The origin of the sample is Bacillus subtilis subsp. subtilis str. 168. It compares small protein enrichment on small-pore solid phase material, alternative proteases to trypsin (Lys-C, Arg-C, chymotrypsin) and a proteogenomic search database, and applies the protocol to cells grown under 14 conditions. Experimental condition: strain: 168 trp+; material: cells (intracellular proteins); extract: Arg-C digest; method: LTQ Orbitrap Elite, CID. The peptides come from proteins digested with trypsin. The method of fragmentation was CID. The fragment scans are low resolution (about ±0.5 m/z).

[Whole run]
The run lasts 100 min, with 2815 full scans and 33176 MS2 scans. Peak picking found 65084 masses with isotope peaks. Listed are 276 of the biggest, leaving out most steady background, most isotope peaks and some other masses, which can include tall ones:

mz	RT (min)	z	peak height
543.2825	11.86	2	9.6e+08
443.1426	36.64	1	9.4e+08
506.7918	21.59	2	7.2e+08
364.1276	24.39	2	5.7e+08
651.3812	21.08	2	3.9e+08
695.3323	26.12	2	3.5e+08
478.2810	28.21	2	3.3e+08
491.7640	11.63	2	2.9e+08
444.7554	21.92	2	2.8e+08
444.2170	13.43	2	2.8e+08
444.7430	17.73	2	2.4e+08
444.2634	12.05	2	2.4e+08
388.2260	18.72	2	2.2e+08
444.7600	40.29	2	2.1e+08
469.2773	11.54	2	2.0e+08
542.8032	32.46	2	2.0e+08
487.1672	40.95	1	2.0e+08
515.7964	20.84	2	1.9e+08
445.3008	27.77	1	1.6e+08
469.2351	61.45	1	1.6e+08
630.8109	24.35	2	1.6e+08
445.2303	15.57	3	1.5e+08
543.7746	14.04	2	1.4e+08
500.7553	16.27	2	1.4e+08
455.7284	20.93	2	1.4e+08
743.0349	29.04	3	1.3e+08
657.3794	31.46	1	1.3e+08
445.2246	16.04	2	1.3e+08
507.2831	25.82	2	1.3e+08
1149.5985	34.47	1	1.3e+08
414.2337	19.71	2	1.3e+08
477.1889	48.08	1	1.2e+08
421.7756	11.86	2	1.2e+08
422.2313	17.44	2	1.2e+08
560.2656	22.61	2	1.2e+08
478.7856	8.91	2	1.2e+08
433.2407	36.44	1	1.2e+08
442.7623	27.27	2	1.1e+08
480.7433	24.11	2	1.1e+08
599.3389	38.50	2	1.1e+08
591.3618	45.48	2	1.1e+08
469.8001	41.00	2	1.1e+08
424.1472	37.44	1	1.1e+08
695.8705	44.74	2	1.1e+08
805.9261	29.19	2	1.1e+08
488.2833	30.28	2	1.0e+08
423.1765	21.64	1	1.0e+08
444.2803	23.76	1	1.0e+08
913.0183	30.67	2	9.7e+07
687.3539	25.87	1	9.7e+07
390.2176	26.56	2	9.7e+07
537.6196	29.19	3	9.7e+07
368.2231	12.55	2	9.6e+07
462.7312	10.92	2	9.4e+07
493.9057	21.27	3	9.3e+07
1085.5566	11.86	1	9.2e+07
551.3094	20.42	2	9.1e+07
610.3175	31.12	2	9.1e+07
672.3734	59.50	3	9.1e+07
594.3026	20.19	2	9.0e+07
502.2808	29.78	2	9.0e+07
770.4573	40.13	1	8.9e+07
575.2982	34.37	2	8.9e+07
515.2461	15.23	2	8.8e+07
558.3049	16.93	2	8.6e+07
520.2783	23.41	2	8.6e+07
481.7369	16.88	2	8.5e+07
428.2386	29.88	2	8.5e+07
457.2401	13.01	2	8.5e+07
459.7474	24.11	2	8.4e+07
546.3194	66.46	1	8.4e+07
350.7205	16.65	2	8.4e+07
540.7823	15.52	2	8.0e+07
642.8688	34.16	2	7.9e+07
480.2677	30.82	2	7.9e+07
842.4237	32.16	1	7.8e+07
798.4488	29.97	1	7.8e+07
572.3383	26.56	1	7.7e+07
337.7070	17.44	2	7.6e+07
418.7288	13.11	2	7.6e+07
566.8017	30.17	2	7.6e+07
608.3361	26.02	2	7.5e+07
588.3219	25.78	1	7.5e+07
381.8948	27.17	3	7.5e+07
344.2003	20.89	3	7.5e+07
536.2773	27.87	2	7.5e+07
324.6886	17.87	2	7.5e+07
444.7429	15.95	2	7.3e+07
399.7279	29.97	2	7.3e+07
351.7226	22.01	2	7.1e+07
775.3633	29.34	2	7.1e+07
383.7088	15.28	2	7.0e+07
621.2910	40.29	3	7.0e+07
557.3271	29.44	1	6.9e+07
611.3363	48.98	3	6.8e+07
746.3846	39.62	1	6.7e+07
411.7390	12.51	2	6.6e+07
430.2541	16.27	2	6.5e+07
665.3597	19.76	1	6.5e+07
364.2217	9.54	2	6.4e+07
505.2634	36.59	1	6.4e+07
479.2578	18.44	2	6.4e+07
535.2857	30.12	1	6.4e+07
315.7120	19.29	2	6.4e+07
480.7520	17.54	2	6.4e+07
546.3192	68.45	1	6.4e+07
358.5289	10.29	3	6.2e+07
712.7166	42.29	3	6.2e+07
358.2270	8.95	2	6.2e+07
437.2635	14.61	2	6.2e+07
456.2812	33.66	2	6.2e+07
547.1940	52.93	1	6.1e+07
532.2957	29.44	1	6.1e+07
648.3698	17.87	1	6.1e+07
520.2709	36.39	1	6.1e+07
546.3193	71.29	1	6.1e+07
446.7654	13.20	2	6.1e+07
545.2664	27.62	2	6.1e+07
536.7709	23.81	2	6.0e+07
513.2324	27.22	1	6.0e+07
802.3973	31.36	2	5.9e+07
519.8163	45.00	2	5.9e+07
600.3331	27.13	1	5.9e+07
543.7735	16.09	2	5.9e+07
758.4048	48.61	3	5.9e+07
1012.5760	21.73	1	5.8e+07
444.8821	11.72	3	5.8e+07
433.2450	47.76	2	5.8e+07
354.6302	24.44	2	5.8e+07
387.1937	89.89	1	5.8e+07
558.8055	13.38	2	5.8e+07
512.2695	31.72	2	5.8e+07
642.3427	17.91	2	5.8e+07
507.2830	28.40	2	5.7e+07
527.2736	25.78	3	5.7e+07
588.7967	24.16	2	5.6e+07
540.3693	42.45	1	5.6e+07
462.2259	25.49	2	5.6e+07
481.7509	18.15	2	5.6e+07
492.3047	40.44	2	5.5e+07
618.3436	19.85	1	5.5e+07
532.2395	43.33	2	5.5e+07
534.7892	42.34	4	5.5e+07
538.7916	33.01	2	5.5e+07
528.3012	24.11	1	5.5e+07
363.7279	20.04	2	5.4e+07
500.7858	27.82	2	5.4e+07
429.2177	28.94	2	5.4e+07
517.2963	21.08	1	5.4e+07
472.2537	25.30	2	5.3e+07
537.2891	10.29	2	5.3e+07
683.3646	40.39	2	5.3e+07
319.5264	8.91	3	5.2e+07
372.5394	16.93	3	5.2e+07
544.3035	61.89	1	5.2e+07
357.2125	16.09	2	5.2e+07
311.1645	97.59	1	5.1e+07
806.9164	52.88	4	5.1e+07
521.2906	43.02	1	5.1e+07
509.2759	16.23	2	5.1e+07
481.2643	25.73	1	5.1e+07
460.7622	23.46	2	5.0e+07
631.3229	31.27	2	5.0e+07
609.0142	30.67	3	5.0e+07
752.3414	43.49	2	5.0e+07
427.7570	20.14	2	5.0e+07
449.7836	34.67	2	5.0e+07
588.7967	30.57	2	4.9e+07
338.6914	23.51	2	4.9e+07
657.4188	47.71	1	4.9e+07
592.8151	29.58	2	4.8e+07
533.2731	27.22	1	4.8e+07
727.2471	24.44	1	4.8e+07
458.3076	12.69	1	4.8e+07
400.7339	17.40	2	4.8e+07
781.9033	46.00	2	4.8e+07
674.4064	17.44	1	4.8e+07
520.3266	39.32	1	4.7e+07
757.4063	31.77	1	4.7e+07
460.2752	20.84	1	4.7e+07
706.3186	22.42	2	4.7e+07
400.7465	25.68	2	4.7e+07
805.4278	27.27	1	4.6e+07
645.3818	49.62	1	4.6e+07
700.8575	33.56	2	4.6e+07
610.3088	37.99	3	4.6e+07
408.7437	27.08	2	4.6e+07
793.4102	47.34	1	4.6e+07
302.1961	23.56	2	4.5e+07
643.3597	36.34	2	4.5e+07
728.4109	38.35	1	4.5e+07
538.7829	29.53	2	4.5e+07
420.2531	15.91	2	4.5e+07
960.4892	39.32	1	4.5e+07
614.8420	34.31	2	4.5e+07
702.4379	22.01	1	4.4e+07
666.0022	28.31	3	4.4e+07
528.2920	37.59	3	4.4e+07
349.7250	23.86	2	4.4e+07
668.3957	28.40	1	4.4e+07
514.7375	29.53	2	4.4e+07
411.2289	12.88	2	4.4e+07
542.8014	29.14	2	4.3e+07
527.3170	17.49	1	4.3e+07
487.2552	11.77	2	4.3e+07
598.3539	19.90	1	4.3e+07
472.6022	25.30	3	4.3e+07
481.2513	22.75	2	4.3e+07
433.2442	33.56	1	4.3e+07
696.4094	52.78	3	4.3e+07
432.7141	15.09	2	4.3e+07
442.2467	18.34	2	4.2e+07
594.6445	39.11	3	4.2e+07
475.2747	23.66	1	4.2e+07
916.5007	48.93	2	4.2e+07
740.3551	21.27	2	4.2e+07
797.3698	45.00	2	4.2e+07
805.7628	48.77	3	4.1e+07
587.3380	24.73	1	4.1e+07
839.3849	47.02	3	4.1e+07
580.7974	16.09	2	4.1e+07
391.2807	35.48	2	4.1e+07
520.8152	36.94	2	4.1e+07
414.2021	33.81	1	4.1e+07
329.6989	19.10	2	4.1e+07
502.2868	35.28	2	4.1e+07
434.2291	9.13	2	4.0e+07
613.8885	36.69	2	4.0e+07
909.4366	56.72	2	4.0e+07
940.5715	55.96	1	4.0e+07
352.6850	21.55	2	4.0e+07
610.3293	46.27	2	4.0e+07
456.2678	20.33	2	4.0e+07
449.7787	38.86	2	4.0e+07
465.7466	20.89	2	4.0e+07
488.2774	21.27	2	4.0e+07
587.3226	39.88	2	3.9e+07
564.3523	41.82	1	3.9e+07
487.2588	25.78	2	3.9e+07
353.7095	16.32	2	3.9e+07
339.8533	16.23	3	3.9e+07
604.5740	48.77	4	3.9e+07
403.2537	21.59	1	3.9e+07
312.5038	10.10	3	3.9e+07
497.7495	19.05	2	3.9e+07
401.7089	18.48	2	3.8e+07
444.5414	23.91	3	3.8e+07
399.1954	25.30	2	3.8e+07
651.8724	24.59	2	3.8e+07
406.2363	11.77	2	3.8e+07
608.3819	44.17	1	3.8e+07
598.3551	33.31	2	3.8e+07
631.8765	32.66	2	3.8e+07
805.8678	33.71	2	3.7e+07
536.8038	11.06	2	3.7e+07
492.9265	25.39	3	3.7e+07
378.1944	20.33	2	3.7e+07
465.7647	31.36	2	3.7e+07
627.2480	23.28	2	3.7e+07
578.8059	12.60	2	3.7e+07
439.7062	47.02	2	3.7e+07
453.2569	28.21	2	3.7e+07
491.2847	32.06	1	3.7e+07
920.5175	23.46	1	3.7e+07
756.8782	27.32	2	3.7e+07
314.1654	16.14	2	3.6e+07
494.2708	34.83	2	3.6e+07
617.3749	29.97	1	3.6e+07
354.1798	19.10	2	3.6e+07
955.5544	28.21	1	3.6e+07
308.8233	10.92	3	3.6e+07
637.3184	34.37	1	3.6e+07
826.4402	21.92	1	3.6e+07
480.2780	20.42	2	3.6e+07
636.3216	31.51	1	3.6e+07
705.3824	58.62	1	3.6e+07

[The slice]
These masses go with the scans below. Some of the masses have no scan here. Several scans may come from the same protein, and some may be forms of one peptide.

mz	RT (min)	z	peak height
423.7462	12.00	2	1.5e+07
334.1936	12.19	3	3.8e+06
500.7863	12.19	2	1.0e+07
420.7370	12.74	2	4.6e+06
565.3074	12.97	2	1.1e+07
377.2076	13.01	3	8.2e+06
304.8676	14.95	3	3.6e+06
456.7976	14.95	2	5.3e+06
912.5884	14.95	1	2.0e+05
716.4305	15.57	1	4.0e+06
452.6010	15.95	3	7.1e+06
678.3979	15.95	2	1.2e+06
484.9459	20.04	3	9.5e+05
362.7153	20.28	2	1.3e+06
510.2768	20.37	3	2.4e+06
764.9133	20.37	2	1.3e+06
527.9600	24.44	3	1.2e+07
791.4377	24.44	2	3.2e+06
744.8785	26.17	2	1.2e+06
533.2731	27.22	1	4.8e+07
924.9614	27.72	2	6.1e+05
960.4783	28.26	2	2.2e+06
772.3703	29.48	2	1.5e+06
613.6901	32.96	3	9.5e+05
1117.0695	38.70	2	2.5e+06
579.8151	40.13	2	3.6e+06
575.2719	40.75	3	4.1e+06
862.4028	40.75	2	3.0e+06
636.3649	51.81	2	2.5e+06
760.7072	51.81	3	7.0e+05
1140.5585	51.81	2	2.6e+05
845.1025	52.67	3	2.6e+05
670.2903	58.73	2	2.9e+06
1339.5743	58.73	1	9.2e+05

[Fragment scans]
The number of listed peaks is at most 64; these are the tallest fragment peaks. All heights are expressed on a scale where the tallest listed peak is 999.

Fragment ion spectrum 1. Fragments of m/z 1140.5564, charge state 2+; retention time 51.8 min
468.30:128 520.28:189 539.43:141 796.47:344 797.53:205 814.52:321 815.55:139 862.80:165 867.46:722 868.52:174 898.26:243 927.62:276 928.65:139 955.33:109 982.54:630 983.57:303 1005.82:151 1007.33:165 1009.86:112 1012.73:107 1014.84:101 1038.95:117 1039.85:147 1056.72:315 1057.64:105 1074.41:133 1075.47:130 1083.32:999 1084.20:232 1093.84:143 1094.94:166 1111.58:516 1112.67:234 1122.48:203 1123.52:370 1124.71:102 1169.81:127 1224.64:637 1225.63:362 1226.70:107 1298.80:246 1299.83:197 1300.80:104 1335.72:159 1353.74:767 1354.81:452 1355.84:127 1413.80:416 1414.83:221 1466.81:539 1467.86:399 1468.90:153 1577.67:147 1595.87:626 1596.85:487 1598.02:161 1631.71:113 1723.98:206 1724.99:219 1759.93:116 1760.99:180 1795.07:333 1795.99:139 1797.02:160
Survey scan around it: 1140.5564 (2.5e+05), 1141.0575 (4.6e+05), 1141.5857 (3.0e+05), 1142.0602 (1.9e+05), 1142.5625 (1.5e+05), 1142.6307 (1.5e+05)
Ions assigned: 468.30 b5-H2O; 520.28 y5; 539.43 b6-H2O; 796.47 y7; 814.52 b8; 815.55 b8 13C; 862.80 y15 2+; 867.46 y8; 868.52 y8 13C; 898.26 y16 2+; 927.62 b9; 928.65 b9 13C; 982.54 y9; 983.57 y9 13C; 1056.72 b10; 1057.64 b10 13C; 1083.32 y20 2+; 1111.58 y10; 1112.67 y10 13C; 1169.81 b11; 1224.64 y11; 1225.63 y11 13C; 1298.80 b12; 1299.83 b12 13C; 1335.72 y12-H2O; 1353.74 y12; 1354.81 y12 13C; 1413.80 b13; 1414.83 b13 13C; 1466.81 y13; 1467.86 y13 13C; 1595.87 y14; 1596.85 y14 13C; 1723.98 y15; 1724.99 y15 13C; 1760.99 b16; 1795.07 y16; 1795.99 y16 13C
Match: DGVTIAKEIELEDAFENMGAK (prob. 99%)

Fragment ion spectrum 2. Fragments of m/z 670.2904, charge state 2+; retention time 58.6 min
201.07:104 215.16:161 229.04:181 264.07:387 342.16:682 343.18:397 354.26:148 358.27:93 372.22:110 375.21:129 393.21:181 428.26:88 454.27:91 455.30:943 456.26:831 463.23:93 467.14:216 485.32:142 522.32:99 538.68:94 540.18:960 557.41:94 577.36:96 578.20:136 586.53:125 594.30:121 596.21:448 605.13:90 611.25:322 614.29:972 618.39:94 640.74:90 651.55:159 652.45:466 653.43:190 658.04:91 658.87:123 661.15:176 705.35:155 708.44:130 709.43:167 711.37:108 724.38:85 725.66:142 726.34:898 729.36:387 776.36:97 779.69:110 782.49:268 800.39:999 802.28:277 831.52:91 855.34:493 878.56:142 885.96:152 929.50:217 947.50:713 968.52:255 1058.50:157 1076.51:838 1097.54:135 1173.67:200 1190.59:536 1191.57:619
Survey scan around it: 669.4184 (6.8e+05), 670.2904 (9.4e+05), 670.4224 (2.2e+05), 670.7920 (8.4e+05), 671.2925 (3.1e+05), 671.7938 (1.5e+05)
Ions assigned: 215.16 a2; 264.07 y2; 354.26 b3-H2O; 372.22 b3; 393.21 y3; 485.32 b4; 540.18 y4; 611.25 y5; 614.29 b5; 711.37 b6-H2O; 726.34 y6; 729.36 b6; 800.39 b7; 855.34 y7; 929.50 b8-H2O; 947.50 b8; 968.52 y8; 1058.50 b9-H2O; 1076.51 b9; 1097.54 y9; 1190.59 b10
Match: EIELEDAFENM (prob. 99%)

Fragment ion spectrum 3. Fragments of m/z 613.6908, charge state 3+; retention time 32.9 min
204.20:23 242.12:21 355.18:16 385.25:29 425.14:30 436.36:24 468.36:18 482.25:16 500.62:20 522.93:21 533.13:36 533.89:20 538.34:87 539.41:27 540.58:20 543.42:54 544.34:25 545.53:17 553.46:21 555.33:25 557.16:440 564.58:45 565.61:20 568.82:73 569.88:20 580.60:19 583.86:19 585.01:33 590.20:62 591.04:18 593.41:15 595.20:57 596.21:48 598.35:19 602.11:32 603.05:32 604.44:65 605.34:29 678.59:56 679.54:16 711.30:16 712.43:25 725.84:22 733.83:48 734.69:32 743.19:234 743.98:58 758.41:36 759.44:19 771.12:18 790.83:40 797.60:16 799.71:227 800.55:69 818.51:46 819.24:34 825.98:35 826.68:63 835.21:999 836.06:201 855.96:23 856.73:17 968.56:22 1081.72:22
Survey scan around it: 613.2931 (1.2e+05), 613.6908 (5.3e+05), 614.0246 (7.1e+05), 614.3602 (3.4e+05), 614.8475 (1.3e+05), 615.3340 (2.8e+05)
Ions assigned: 204.20 y2; 242.12 b3; 436.36 y8 2+; 543.42 y5; 544.34 y5 13C; 557.16 y15 3+; 585.01 b11 2+; 678.59 y12 2+; 743.19 y13 2+; 758.41 y7; 759.44 y7 13C; 799.71 y14 2+; 818.51 b15 2+; 835.21 y15 2+; 968.56 b9; 1081.72 b10
Match: AVAIENLKEISKPIEGK (prob. 99%)

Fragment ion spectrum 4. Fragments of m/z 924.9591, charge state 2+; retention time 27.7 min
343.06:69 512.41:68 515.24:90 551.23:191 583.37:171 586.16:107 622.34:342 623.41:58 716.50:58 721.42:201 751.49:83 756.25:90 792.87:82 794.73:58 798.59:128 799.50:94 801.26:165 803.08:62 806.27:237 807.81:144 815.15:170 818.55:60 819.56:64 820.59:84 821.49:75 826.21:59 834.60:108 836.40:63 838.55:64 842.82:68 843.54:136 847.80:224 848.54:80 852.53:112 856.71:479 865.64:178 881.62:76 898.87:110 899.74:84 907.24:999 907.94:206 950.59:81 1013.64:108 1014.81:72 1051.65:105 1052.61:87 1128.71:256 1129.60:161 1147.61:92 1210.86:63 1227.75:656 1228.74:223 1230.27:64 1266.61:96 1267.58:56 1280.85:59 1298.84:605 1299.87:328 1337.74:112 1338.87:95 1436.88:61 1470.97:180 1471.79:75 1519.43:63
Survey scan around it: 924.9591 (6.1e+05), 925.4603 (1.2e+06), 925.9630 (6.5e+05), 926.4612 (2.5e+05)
Ions assigned: 512.41 b5; 551.23 y6; 583.37 b6; 622.34 y7; 623.41 y7 13C; 721.42 y8; 798.59 b8; 815.15 b17 2+; 818.55 y9-H2O; 836.40 y9; 856.71 b18-H2O 2+; 865.64 b18 2+; 881.62 b9-H2O; 950.59 y10; 1013.64 b10; 1014.81 b10 13C; 1051.65 y11; 1052.61 y11 13C; 1128.71 b11; 1129.60 b11 13C; 1210.86 b12-NH3; 1227.75 b12; 1228.74 b12 13C; 1266.61 y13; 1267.58 y13 13C; 1280.85 b13-H2O; 1298.84 b13; 1299.87 b13 13C; 1337.74 y14; 1338.87 y14 13C; 1436.88 y15; 1470.97 b15; 1471.79 b15 13C
Match: LVAEVASKTNDVAGDGTTT (prob. 99%)

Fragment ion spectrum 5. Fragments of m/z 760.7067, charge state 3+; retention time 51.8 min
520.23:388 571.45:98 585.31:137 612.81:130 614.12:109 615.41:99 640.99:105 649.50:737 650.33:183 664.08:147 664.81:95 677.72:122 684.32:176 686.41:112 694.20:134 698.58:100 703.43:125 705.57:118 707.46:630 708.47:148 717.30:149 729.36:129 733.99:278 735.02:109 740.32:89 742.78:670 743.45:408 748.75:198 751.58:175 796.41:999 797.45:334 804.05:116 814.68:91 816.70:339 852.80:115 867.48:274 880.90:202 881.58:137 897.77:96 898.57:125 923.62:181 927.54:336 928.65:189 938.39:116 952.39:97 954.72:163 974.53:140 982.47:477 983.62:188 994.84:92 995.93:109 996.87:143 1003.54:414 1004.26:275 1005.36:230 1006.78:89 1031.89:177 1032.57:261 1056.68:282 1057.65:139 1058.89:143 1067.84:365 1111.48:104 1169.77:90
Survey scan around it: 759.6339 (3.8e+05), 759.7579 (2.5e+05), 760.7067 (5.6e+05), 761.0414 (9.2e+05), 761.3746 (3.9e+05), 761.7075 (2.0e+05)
The same neutral mass as scan 1, in a different charge state and at about the same time. Recurring here: that scan's b9, b10, b11, y5, y7, y8, y9 and y10.
Ions assigned: 520.23 y5; 585.31 b11 2+; 612.81 y11 2+; 707.46 b13 2+; 733.99 y13 2+ or b14-H2O 2+; 742.78 b14 2+; 796.41 y7; 797.45 y7 13C; 816.70 b15 2+; 867.48 y8; 880.90 b16 2+; 927.54 b9; 928.65 b9 13C; 954.72 y17 2+; 982.47 y9; 983.62 y9 13C; 1003.54 b18 2+; 1056.68 b10; 1057.65 b10 13C; 1067.84 b20 2+; 1111.48 y10; 1169.77 b11
Match: DGVTIAKEIELEDAFENMGAK (prob. 99%)

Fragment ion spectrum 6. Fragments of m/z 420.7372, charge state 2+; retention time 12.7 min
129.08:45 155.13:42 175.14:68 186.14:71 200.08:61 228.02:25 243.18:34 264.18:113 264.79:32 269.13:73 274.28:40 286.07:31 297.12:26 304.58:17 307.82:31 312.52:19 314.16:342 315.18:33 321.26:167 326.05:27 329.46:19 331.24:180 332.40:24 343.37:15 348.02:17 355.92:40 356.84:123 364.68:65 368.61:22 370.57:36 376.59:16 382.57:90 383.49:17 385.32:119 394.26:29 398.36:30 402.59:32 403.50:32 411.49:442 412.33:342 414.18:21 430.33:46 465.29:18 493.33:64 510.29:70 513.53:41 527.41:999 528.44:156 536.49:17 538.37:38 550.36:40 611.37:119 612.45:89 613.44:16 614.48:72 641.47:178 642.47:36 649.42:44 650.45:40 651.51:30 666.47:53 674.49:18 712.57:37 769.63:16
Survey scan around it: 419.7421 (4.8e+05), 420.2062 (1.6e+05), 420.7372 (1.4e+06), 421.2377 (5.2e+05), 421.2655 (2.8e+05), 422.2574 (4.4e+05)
Ions assigned: 129.08 b2; 175.14 y1; 200.08 b3; 264.18 y5 2+; 274.28 y2; 297.12 b4-NH3; 314.16 b4; 321.26 y6 2+; 331.24 y3; 356.84 y7 2+; 385.32 y8 2+; 394.26 b5-NH3; 411.49 p-H2O 2+; 430.33 y4; 493.33 b6-NH3; 527.41 y5; 528.44 y5 13C; 550.36 b7-NH3; 641.47 y6; 642.47 y6 13C; 649.42 b8-NH3; 666.47 b8
Match: AGANPVGVR (prob. 99%)

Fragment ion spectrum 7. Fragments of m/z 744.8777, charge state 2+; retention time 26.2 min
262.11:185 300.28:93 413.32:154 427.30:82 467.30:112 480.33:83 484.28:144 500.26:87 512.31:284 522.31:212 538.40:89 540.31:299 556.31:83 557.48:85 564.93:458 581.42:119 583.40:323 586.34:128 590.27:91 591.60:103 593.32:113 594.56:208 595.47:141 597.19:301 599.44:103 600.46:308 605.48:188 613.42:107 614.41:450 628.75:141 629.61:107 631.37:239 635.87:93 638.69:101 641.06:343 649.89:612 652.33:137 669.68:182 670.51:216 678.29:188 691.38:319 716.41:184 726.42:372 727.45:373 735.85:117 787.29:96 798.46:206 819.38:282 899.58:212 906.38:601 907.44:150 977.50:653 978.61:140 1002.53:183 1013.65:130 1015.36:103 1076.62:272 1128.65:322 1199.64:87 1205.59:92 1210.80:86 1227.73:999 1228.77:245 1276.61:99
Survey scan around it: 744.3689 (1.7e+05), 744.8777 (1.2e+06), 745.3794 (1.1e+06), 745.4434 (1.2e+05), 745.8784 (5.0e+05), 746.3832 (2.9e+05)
Relative to scan 4, this peptide measures about 360.16 Da lighter. The peaks in common include scan 4's b5, b6, b8, b10, b11 and b12. Moved by the same mass: scan 4's y7 to 262.11 (y3 here), y10 to 590.27 (y6 here), y11 to 691.38 (y7 here), y13 to 906.38 (y9 here), y14 to 977.50 (y10 here).
Ions assigned: 262.11 y3; 413.32 b4; 484.28 a5; 512.31 b5; 564.93 b11 2+; 583.40 b6; 590.27 y6; 614.41 b12 2+; 649.89 b13 2+; 652.33 b7-H2O; 670.51 b7; 691.38 y7; 735.85 p-H2O 2+; 798.46 b8; 819.38 y8; 899.58 b9; 906.38 y9; 907.44 y9 13C; 977.50 y10; 978.61 y10 13C; 1013.65 b10; 1076.62 y11; 1128.65 b11; 1205.59 y12; 1227.73 b12; 1228.77 b12 13C; 1276.61 y13
Match: LVAEVASKTNDVAGD (prob. 99%)

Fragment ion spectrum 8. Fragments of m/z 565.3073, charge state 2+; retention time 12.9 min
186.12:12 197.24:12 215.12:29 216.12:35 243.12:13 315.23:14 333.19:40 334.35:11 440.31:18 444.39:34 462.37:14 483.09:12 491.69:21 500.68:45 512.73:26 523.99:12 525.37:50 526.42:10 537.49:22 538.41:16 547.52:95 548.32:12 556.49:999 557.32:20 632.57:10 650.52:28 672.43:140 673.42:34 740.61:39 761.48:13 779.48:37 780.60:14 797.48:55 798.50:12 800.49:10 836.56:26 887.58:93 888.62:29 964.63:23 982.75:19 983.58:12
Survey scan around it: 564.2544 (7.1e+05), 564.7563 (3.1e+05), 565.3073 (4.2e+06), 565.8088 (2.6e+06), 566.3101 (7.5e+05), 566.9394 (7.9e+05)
Ions assigned: 215.12 a2; 333.19 y3; 537.49 b5-H2O; 556.49 p-H2O 2+; 650.52 b6-H2O; 672.43 y6; 673.42 y6 13C; 779.48 b7-H2O; 780.60 b7-H2O 13C; 797.48 b7; 798.50 b7 13C; 836.56 b8-H2O; 887.58 y8; 888.62 y8 13C; 964.63 b9-H2O
Match: EISKPIEGKE (prob. 99%)

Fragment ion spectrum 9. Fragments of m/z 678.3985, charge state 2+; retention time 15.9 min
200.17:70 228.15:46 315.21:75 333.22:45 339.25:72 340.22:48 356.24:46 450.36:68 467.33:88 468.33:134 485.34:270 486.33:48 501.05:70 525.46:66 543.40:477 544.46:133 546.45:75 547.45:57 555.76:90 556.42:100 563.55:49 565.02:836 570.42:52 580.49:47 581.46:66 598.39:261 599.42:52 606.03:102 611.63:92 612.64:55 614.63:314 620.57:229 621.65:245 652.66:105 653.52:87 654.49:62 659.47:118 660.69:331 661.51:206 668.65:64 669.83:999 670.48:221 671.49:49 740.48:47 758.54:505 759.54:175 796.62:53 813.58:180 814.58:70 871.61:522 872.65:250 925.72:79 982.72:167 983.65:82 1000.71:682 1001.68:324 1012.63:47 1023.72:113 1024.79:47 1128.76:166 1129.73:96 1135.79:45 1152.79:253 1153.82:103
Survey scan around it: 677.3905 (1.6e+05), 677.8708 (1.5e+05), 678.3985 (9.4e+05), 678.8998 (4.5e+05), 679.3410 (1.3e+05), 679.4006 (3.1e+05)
Compared with scan 3, this peptide measures about 483.27 Da lighter. Shared peaks include that scan's y5 and y7. Moved by the same mass: scan 3's b9 to 485.34 (b4 here), b10 to 598.39 (b5 here).
Ions assigned: 200.17 a2; 228.15 b2; 315.21 y3-H2O; 333.22 y3; 339.25 b3-NH3; 356.24 b3; 467.33 b4-H2O; 468.33 b4-NH3; 485.34 b4; 486.33 b4 13C; 501.05 y9 2+; 525.46 y5-H2O; 543.40 y5; 544.46 y5 13C; 565.02 y10 2+; 570.42 a5; 580.49 b5-H2O; 581.46 b5-NH3; 598.39 b5; 599.42 b5 13C; 621.65 y11 2+; 669.83 p-H2O 2+; 740.48 y7-H2O; 758.54 y7; 759.54 y7 13C; 796.62 b7-NH3; 813.58 b7; 814.58 b7 13C; 871.61 y8; 872.65 y8 13C; 982.72 y9-H2O; 1000.71 y9; 1001.68 y9 13C; 1023.72 b9; 1024.79 b9 13C; 1128.76 y10; 1129.73 y10 13C; 1135.79 b10-NH3; 1152.79 b10; 1153.82 b10 13C
Match: NLKEISKPIEGK (prob. 99%)

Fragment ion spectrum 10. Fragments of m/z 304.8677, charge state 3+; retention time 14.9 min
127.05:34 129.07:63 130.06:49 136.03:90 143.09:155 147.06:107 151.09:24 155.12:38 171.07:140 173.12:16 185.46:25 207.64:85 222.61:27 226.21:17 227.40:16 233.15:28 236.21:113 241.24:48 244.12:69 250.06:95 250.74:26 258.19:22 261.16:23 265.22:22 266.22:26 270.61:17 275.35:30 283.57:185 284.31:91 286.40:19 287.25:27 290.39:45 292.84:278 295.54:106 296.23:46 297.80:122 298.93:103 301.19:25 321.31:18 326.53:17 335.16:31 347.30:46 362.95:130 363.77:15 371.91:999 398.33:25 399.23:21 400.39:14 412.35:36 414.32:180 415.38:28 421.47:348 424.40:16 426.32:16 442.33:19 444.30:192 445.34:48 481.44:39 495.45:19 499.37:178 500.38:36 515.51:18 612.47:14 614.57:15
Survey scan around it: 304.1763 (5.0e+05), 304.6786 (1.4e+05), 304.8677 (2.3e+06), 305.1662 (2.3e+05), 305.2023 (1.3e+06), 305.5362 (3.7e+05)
Ions assigned: 129.07 y1-H2O; 143.09 a2; 147.06 y1; 171.07 b2; 207.64 y4 2+; 244.12 y2; 250.06 b5 2+; 258.19 y5 2+; 297.80 b6-H2O 2+; 301.19 y3; 335.16 b7 2+; 371.91 y7 2+; 398.33 b4; 414.32 y4; 415.38 y4 13C; 421.47 y8 2+; 499.37 b5; 500.38 b5 13C
Match: AVKVTLGPK (prob. 99%)

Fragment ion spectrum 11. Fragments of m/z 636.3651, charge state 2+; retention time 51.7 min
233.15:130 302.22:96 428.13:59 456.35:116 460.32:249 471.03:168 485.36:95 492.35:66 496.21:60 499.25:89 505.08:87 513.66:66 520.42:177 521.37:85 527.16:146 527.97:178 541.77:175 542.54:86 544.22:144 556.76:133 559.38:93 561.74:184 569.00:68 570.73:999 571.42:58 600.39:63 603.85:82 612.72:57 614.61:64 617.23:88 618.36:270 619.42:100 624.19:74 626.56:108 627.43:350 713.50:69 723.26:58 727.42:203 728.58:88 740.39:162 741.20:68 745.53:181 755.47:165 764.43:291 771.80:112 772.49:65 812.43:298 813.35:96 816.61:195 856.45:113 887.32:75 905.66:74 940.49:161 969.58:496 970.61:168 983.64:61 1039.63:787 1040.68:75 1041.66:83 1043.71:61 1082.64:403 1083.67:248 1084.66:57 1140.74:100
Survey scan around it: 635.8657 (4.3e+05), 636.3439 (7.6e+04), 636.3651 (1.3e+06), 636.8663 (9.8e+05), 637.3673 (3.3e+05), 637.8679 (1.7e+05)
Ions assigned: 233.15 y2; 428.13 a5; 456.35 b5; 460.32 y4; 520.42 b11 2+; 527.16 b6; 559.38 y5; 570.73 b12 2+; 624.19 b7-H2O; 627.43 p-H2O 2+; 713.50 b8; 727.42 y7-H2O; 728.58 y7-H2O 13C; 745.53 y7; 812.43 b9; 813.35 b9 13C; 816.61 y8; 940.49 b10; 983.64 y10-NH3; 1039.63 b11; 1040.68 b11 13C; 1140.74 b12
Match: GVDALADAVKVTL (prob. 99%)

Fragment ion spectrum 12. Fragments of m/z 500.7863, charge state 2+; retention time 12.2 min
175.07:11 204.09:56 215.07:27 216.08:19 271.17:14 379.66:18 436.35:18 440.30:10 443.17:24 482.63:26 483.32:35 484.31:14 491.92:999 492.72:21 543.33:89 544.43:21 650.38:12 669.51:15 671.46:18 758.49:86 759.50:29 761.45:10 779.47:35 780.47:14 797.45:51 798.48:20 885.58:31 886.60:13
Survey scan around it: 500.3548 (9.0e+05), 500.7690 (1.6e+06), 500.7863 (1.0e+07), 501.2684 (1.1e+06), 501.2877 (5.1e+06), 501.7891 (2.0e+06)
Compared with scan 8, the neutral mass is about 129.04 Da lighter. Shared peaks include that scan's b7. Moved by the same mass: that scan's y3 to 204.09 (y2 here), y6 to 543.33 (y5 here), y8 to 758.49 (y7 here).
Ions assigned: 204.09 y2; 215.07 a2; 440.30 b4-H2O; 491.92 p-H2O 2+; 543.33 y5; 544.43 y5 13C; 650.38 b6-H2O; 758.49 y7; 759.50 y7 13C; 779.47 b7-H2O; 797.45 b7; 798.48 b7 13C
Match: EISKPIEGK (prob. 99%)

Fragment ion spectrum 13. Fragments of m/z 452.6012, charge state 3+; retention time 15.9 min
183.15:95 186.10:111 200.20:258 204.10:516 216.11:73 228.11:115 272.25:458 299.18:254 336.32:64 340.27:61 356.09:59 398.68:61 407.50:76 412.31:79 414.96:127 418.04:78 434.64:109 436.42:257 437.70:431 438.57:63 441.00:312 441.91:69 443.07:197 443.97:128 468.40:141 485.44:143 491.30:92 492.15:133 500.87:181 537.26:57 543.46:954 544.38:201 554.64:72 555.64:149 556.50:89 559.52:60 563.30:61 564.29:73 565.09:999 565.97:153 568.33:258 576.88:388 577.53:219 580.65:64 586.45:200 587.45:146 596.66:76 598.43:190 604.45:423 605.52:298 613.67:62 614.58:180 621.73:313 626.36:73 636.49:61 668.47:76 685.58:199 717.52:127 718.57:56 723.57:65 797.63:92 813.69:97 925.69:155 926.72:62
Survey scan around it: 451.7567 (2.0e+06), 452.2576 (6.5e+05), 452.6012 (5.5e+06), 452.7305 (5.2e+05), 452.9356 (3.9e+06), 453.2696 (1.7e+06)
Same neutral mass as scan 9, at another charge and at about the same time. Shared peaks include scan 9's b2, b4, b5, b7, y5, y9 2+, y10 2+ and y11 2+.
Ions assigned: 200.20 a2; 204.10 y2; 228.11 b2; 272.25 b7 3+ or y5 2+; 336.32 y6 2+; 407.50 b7 2+; 414.96 y11 3+; 436.42 y8 2+; 468.40 b4-NH3; 485.44 b4; 500.87 y9 2+; 543.46 y5; 544.38 y5 13C; 565.09 y10 2+; 576.88 b10 2+; 598.43 b5; 621.73 y11 2+; 668.47 b6-NH3; 685.58 b6; 813.69 b7
Match: NLKEISKPIEGK (prob. 99%)

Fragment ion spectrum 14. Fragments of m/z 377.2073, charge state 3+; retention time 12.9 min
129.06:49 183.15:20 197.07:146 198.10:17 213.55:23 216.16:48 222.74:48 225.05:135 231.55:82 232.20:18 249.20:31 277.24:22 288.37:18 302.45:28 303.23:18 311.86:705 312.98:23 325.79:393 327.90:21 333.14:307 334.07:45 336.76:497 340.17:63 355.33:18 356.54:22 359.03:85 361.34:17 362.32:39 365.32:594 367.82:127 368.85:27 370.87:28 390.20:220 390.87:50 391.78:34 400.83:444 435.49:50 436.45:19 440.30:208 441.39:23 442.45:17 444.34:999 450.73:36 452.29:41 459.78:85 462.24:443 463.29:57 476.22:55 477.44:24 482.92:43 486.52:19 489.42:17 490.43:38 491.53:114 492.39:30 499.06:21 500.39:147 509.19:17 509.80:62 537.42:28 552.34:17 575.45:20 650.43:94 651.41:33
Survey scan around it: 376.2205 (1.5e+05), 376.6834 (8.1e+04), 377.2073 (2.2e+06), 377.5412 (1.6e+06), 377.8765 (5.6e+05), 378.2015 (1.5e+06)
Ions assigned: 225.05 b2-H2O; 231.55 y4 2+; 325.79 b6-H2O 2+; 333.14 y3; 336.76 y6 2+; 390.20 b7-H2O 2+; 400.83 y7 2+; 440.30 b4-H2O; 441.39 b4-H2O 13C; 444.34 y8 2+; 462.24 y4; 463.29 y4 13C; 650.43 b6-H2O
Match: EISKPIEGKE (prob. 99%)

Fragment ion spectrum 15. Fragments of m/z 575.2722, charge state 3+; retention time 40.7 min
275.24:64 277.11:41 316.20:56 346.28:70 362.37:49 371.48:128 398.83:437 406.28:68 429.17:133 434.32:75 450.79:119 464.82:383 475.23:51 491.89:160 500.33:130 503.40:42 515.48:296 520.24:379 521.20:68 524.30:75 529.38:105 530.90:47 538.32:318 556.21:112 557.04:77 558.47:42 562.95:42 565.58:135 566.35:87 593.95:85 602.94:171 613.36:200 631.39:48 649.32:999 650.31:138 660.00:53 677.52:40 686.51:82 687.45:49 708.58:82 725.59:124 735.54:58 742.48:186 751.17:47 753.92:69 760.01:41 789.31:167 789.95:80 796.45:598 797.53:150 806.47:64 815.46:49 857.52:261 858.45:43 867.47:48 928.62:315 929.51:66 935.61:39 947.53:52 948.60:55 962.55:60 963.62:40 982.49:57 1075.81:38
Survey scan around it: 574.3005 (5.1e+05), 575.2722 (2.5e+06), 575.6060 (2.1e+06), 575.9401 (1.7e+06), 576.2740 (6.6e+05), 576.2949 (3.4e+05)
Relative to scan 1, the neutral mass is about 556.30 Da lighter. The peaks in common include scan 1's y5, y7, y8 and y9. Moved by the same mass: that scan's b9 to 371.48 (b3 here), b10 to 500.33 (b4 here), b11 to 613.36 (b5 here), b12 to 742.48 (b6 here), b13 to 857.52 (b7 here).
Ions assigned: 275.24 y3; 371.48 b3; 398.83 y7 2+; 406.28 y4; 429.17 b7 2+; 434.32 y8 2+; 464.82 b8 2+; 491.89 y9 2+; 500.33 b4; 503.40 y5-NH3; 520.24 y5; 521.20 y5 13C; 529.38 b9-H2O 2+; 538.32 b9 2+; 556.21 y10 2+; 593.95 b10-H2O 2+; 602.94 b10 2+; 613.36 b5; 631.39 y6-H2O; 649.32 y6; 650.31 y6 13C; 660.00 b11 2+; 677.52 y12 2+; 742.48 b6; 753.92 b13 2+; 789.31 b14 2+ or y14-H2O 2+; 796.45 y7; 797.53 y7 13C; 857.52 b7; 858.45 b7 13C; 867.47 y8; 928.62 b8; 929.51 b8 13C; 982.49 y9
Match: KEIELEDAFENMGAK (prob. 99%)

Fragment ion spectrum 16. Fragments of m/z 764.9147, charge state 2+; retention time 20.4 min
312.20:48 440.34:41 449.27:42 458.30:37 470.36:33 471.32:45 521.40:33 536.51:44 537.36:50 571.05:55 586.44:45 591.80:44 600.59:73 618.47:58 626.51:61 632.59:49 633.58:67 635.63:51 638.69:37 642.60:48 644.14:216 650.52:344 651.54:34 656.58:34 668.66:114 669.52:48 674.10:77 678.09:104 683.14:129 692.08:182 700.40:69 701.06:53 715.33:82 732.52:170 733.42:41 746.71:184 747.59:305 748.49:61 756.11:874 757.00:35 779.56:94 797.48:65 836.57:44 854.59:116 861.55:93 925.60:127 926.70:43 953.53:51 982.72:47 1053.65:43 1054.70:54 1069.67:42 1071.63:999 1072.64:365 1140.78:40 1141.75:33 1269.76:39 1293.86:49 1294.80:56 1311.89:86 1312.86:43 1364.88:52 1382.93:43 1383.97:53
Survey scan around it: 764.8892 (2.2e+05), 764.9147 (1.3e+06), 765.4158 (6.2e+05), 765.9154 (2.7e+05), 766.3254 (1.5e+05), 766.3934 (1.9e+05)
Compared with scan 14, the neutral mass is about 399.21 Da heavier. Shifted by that mass, divided by the ion's charge: scan 14's y3 to 732.52 (y7 here), y4 to 861.55 (y8 here), y6 2+ to 536.51 (y10 2+ here), y8 2+ to 644.14 (y12 2+ here).
Ions assigned: 312.20 b3-H2O; 440.34 b4-H2O; 458.30 b4; 536.51 y10 2+; 537.36 b5-H2O; 644.14 y12 2+; 650.52 b6-H2O; 668.66 b6; 669.52 b6 13C; 683.14 b13-H2O 2+; 732.52 y7; 733.42 y7 13C; 756.11 p-H2O 2+; 779.56 b7-H2O; 797.48 b7; 836.57 b8-H2O; 854.59 b8; 861.55 y8; 982.72 b9; 1053.65 y10-H2O; 1054.70 y10-NH3; 1071.63 y10; 1072.64 y10 13C; 1269.76 y12-NH3; 1293.86 b12-H2O; 1294.80 b12-NH3; 1311.89 b12; 1312.86 b12 13C; 1364.88 b13-H2O
Match: EISKPIEGKESIAQ (prob. 99%)

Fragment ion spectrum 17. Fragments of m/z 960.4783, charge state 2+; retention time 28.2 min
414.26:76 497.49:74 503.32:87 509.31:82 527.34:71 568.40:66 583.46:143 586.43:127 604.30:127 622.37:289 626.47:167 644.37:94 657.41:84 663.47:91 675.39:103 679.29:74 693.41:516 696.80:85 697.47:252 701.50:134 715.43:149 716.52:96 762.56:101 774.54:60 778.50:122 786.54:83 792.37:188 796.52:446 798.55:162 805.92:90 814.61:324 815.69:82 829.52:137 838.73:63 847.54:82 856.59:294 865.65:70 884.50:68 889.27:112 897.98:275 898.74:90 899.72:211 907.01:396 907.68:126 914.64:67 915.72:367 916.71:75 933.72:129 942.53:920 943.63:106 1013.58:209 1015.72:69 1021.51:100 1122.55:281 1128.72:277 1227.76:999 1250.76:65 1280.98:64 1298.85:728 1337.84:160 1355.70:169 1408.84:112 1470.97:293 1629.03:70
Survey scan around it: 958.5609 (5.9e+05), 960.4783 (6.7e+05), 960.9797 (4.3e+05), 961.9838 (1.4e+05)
Compared with scan 4, this peptide measures about 71.04 Da heavier. Recurring here: that scan's b6, b8, b10, b11, b12, b13, b15 and b18 2+. Moved by the same mass: scan 4's y6 to 622.37 (y7 here), y7 to 693.41 (y8 here), y8 to 792.37 (y9 here), y9 to 907.68 (y10 here), y10 to 1021.51 (y11 here).
Ions assigned: 583.46 b6; 604.30 y7-H2O; 622.37 y7; 675.39 y8-H2O; 693.41 y8; 774.54 y9-H2O; 792.37 y9; 798.55 b8; 865.65 b18 2+; 899.72 b9; 907.68 y10; 1013.58 b10; 1021.51 y11; 1122.55 y12; 1128.72 b11; 1227.76 b12; 1250.76 y13; 1280.98 b13-H2O; 1298.85 b13; 1337.84 y14 or b14-H2O; 1355.70 b14; 1408.84 y15; 1470.97 b15; 1629.03 b17
Match: LVAEVASKTNDVAGDGTTTA (prob. 99%)

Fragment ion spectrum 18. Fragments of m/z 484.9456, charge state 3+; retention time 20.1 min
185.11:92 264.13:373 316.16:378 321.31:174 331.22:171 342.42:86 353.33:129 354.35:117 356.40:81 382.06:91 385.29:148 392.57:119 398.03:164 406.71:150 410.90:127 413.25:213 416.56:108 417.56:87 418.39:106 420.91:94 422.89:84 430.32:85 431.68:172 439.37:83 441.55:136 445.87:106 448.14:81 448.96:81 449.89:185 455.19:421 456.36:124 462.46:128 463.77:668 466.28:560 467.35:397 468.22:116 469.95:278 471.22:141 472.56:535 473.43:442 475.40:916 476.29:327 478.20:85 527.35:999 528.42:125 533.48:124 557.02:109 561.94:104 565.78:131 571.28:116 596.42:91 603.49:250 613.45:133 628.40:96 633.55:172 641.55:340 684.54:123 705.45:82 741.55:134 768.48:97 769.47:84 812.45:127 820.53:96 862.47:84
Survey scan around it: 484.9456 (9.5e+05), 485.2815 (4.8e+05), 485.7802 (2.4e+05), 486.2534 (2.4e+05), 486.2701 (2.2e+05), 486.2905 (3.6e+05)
Against scan 6, this peptide measures about 612.36 Da heavier. The peaks in common include that scan's y3, y4, y5, y5 2+ and y6. Shifted by that mass: that scan's b2 to 741.55 (b8 here), b3 to 812.45 (b9 here).
Ions assigned: 264.13 y5 2+; 331.22 y3; 385.29 y8 2+ or a4; 406.71 b9 2+; 413.25 b4; 420.91 y9 2+; 430.32 y4; 463.77 b10 2+; 466.28 y14 3+; 471.22 y10 2+; 527.35 y5; 528.42 y5 13C; 561.94 b12 2+; 613.45 b6; 641.55 y6; 684.54 b7; 741.55 b8; 812.45 b9
Match: GLKNVTAGANPVGVR (prob. 99%)

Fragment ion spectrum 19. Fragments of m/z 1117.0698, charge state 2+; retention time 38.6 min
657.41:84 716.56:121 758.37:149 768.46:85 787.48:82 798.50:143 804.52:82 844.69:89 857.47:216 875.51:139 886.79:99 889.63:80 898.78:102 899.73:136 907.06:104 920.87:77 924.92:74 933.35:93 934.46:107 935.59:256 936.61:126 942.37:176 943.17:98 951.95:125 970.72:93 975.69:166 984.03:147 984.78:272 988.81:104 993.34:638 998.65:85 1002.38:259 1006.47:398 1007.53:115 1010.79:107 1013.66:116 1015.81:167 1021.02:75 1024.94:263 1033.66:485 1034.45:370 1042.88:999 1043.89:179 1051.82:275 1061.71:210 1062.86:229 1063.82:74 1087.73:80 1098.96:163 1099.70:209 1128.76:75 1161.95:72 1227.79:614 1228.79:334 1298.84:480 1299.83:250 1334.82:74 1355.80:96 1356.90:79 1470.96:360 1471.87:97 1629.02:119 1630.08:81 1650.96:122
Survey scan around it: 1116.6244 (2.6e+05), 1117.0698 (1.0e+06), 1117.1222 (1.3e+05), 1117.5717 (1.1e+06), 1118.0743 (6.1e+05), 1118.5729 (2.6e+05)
Against scan 17, the neutral mass is about 313.18 Da heavier. Shared peaks include scan 17's b9, b10, b11, b12, b13, b14, b15 and b17. Moved by the same mass: that scan's y7 to 935.59 (y10 here), y8 to 1006.47 (y11 here), y11 to 1334.82 (y14 here).
Ions assigned: 798.50 b8; 899.73 b9; 935.59 y10; 936.61 y10 13C; 975.69 y20 2+; 1006.47 y11; 1007.53 y11 13C; 1013.66 b10; 1051.82 b22 2+ or y22-H2O 2+; 1128.76 b11; 1227.79 b12; 1228.79 b12 13C; 1298.84 b13; 1299.83 b13 13C; 1334.82 y14; 1355.80 b14; 1356.90 b14 13C; 1470.96 b15; 1471.87 b15 13C; 1629.02 b17; 1630.08 b17 13C; 1650.96 y17
Match: LVAEVASKTNDVAGDGTTTATVL (prob. 99%)

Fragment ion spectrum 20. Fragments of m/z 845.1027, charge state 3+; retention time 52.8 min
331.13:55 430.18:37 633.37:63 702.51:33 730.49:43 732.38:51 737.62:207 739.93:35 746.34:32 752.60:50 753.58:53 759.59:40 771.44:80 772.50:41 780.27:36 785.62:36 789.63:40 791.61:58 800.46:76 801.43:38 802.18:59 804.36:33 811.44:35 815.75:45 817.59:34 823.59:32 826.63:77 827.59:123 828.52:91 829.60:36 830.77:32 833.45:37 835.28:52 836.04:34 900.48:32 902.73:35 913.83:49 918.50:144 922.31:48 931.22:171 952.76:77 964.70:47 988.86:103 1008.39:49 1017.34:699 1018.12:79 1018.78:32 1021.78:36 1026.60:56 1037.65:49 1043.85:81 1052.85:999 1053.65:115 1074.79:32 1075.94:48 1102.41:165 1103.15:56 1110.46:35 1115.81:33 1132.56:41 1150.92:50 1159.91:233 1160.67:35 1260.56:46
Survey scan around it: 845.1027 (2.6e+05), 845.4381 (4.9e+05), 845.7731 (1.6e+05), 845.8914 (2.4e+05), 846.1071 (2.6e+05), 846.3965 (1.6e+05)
Ions assigned: 331.13 b3; 430.18 b4; 730.49 b8; 902.73 y17 2+; 931.22 y18 2+; 988.86 y19 2+; 1017.34 y20 2+; 1052.85 y21 2+; 1102.41 y22 2+; 1159.91 y23 2+
Match: TNDVAGDGTTTATVLAQAMIREGLK (prob. 90%)

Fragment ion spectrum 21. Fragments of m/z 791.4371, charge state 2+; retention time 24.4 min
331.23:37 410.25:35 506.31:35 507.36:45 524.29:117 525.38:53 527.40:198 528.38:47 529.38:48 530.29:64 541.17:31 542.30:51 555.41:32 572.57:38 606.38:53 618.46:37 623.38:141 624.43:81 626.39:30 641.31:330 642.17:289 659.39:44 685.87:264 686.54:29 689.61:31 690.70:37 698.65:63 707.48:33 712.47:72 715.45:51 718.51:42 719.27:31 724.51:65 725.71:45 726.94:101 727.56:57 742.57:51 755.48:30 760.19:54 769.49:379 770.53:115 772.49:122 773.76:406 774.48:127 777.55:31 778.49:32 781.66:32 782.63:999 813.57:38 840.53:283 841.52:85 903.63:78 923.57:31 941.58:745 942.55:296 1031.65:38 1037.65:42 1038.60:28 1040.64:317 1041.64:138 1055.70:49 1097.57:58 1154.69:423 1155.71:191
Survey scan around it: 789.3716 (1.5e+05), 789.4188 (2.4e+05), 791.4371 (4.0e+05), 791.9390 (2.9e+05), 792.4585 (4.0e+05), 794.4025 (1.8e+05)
Relative to scan 18, this peptide measures about 129.04 Da heavier. Shared peaks include that scan's y3 and y5. Shifted by that mass: that scan's b4 to 542.30 (b5 here), b6 to 742.57 (b7 here), b7 to 813.57 (b8 here).
Ions assigned: 331.23 y3; 410.25 b4-H2O; 524.29 b5-H2O; 527.40 y5; 528.38 y5 13C; 542.30 b5; 623.38 b6-H2O or y6-H2O; 641.31 y6 or b6; 712.47 y7; 724.51 b7-H2O; 726.94 y15 2+; 742.57 b7; 769.49 y8; 770.53 y8 13C; 782.63 p-H2O 2+; 813.57 b8; 840.53 y9; 841.52 y9 13C; 941.58 y10; 942.55 y10 13C; 1037.65 b11-H2O; 1040.64 y11; 1041.64 y11 13C; 1055.70 b11; 1154.69 y12; 1155.71 y12 13C
Match: EGLKNVTAGANPVGVR (prob. 99%)

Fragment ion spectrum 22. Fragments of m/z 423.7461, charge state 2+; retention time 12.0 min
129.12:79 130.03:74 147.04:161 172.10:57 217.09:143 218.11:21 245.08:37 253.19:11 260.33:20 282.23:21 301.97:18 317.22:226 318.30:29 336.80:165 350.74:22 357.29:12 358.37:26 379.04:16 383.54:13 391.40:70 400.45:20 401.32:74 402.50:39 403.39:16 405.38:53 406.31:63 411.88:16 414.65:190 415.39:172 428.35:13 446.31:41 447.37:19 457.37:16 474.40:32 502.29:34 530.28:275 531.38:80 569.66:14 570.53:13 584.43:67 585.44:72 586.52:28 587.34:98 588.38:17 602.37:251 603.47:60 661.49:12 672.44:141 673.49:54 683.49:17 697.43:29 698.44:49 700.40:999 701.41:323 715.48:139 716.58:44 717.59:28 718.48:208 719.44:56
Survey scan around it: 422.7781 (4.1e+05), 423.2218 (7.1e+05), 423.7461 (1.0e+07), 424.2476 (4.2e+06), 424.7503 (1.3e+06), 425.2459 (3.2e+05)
Ions assigned: 129.12 y1-H2O; 147.04 y1; 217.09 a2; 245.08 b2; 260.33 y2; 317.22 y3; 358.37 y6 2+; 401.32 b3; 414.65 p-H2O 2+; 446.31 y4; 502.29 a4; 530.28 b4; 531.38 b4 13C; 584.43 y5-H2O; 585.44 y5-NH3; 586.52 y5-NH3 13C; 587.34 b5; 588.38 b5 13C; 602.37 y5; 603.47 y5 13C; 672.44 a6; 697.43 y6-H2O; 698.44 y6-NH3; 700.40 b6; 701.41 b6 13C; 715.48 y6; 716.58 y6 13C
Match: MIREGLK (prob. 99%)

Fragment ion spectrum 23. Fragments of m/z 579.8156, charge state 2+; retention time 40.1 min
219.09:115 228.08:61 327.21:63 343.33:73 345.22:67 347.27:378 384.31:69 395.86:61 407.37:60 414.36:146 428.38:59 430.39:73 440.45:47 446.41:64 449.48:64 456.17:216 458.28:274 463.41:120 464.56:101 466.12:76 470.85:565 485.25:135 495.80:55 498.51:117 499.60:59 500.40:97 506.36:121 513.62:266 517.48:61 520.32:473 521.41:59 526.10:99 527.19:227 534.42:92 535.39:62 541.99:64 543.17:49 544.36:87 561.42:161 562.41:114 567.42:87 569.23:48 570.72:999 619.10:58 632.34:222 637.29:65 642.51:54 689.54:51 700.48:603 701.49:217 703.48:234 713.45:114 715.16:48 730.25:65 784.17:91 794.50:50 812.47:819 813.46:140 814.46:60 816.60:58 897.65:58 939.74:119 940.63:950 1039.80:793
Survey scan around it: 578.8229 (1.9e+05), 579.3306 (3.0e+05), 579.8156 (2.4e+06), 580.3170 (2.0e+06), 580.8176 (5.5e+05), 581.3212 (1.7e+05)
Against scan 11, this peptide measures about 113.10 Da lighter. Recurring here: that scan's b5, b6, b8, b9, b10, b11 and b11 2+. Moved by the same mass: that scan's y4 to 347.27 (y3 here), y5 to 446.41 (y4 here), y7 to 632.34 (y6 here), y8 to 703.48 (y7 here).
Ions assigned: 219.09 y2; 347.27 y3; 446.41 y4; 456.17 b5; 470.85 b10 2+; 500.40 y5-NH3; 517.48 y5; 520.32 b11 2+; 527.19 b6; 570.72 p-H2O 2+; 632.34 y6; 642.51 b7; 703.48 y7; 713.45 b8; 794.50 b9-H2O; 812.47 b9; 813.46 b9 13C; 816.60 y8; 940.63 b10; 1039.80 b11
Match: GVDALADAVKVT (prob. 99%)

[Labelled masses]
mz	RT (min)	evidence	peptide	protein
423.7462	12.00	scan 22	MIREGLK	groEL
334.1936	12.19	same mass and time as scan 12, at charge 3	EISKPIEGK	groEL
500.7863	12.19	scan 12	EISKPIEGK	groEL
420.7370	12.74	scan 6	AGANPVGVR	groEL
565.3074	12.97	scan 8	EISKPIEGKE	groEL
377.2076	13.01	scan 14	EISKPIEGKE	groEL
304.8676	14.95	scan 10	AVKVTLGPK	groEL
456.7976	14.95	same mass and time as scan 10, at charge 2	AVKVTLGPK	groEL
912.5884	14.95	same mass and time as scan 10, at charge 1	AVKVTLGPK	groEL
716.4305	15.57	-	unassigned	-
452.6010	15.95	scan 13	NLKEISKPIEGK	groEL
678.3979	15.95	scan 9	NLKEISKPIEGK	groEL
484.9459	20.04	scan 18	GLKNVTAGANPVGVR	groEL
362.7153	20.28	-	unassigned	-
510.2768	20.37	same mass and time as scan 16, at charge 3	EISKPIEGKESIAQ	groEL
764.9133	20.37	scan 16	EISKPIEGKESIAQ	groEL
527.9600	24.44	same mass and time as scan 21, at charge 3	EGLKNVTAGANPVGVR	groEL
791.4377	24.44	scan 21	EGLKNVTAGANPVGVR	groEL
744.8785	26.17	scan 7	LVAEVASKTNDVAGD	groEL
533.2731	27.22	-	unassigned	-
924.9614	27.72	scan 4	LVAEVASKTNDVAGDGTTT	groEL
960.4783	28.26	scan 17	LVAEVASKTNDVAGDGTTTA	groEL
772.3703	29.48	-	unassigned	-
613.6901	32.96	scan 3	AVAIENLKEISKPIEGK	groEL
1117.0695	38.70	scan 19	LVAEVASKTNDVAGDGTTTATVL	groEL
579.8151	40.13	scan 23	GVDALADAVKVT	groEL
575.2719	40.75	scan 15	KEIELEDAFENMGAK	groEL
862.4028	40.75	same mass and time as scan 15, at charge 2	KEIELEDAFENMGAK	groEL
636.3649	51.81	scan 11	GVDALADAVKVTL	groEL
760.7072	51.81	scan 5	DGVTIAKEIELEDAFENMGAK	groEL
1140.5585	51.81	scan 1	DGVTIAKEIELEDAFENMGAK	groEL
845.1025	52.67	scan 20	TNDVAGDGTTTATVLAQAMIREGLK	groEL
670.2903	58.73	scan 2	EIELEDAFENM	groEL
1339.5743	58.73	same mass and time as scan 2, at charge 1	EIELEDAFENM	groEL

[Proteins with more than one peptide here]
- Scans 1, 2, 3, 4, 5, 6, 7, 8, 9, 10, 11, 12, 13, 14, 15, 16, 17, 18, 19, 20, 21, 22 and 23: 20 peptides of Chaperonin GroEL (groEL, P28598). These scans cover residues 18-33, 51-116 and 124-145 of its 544 residues.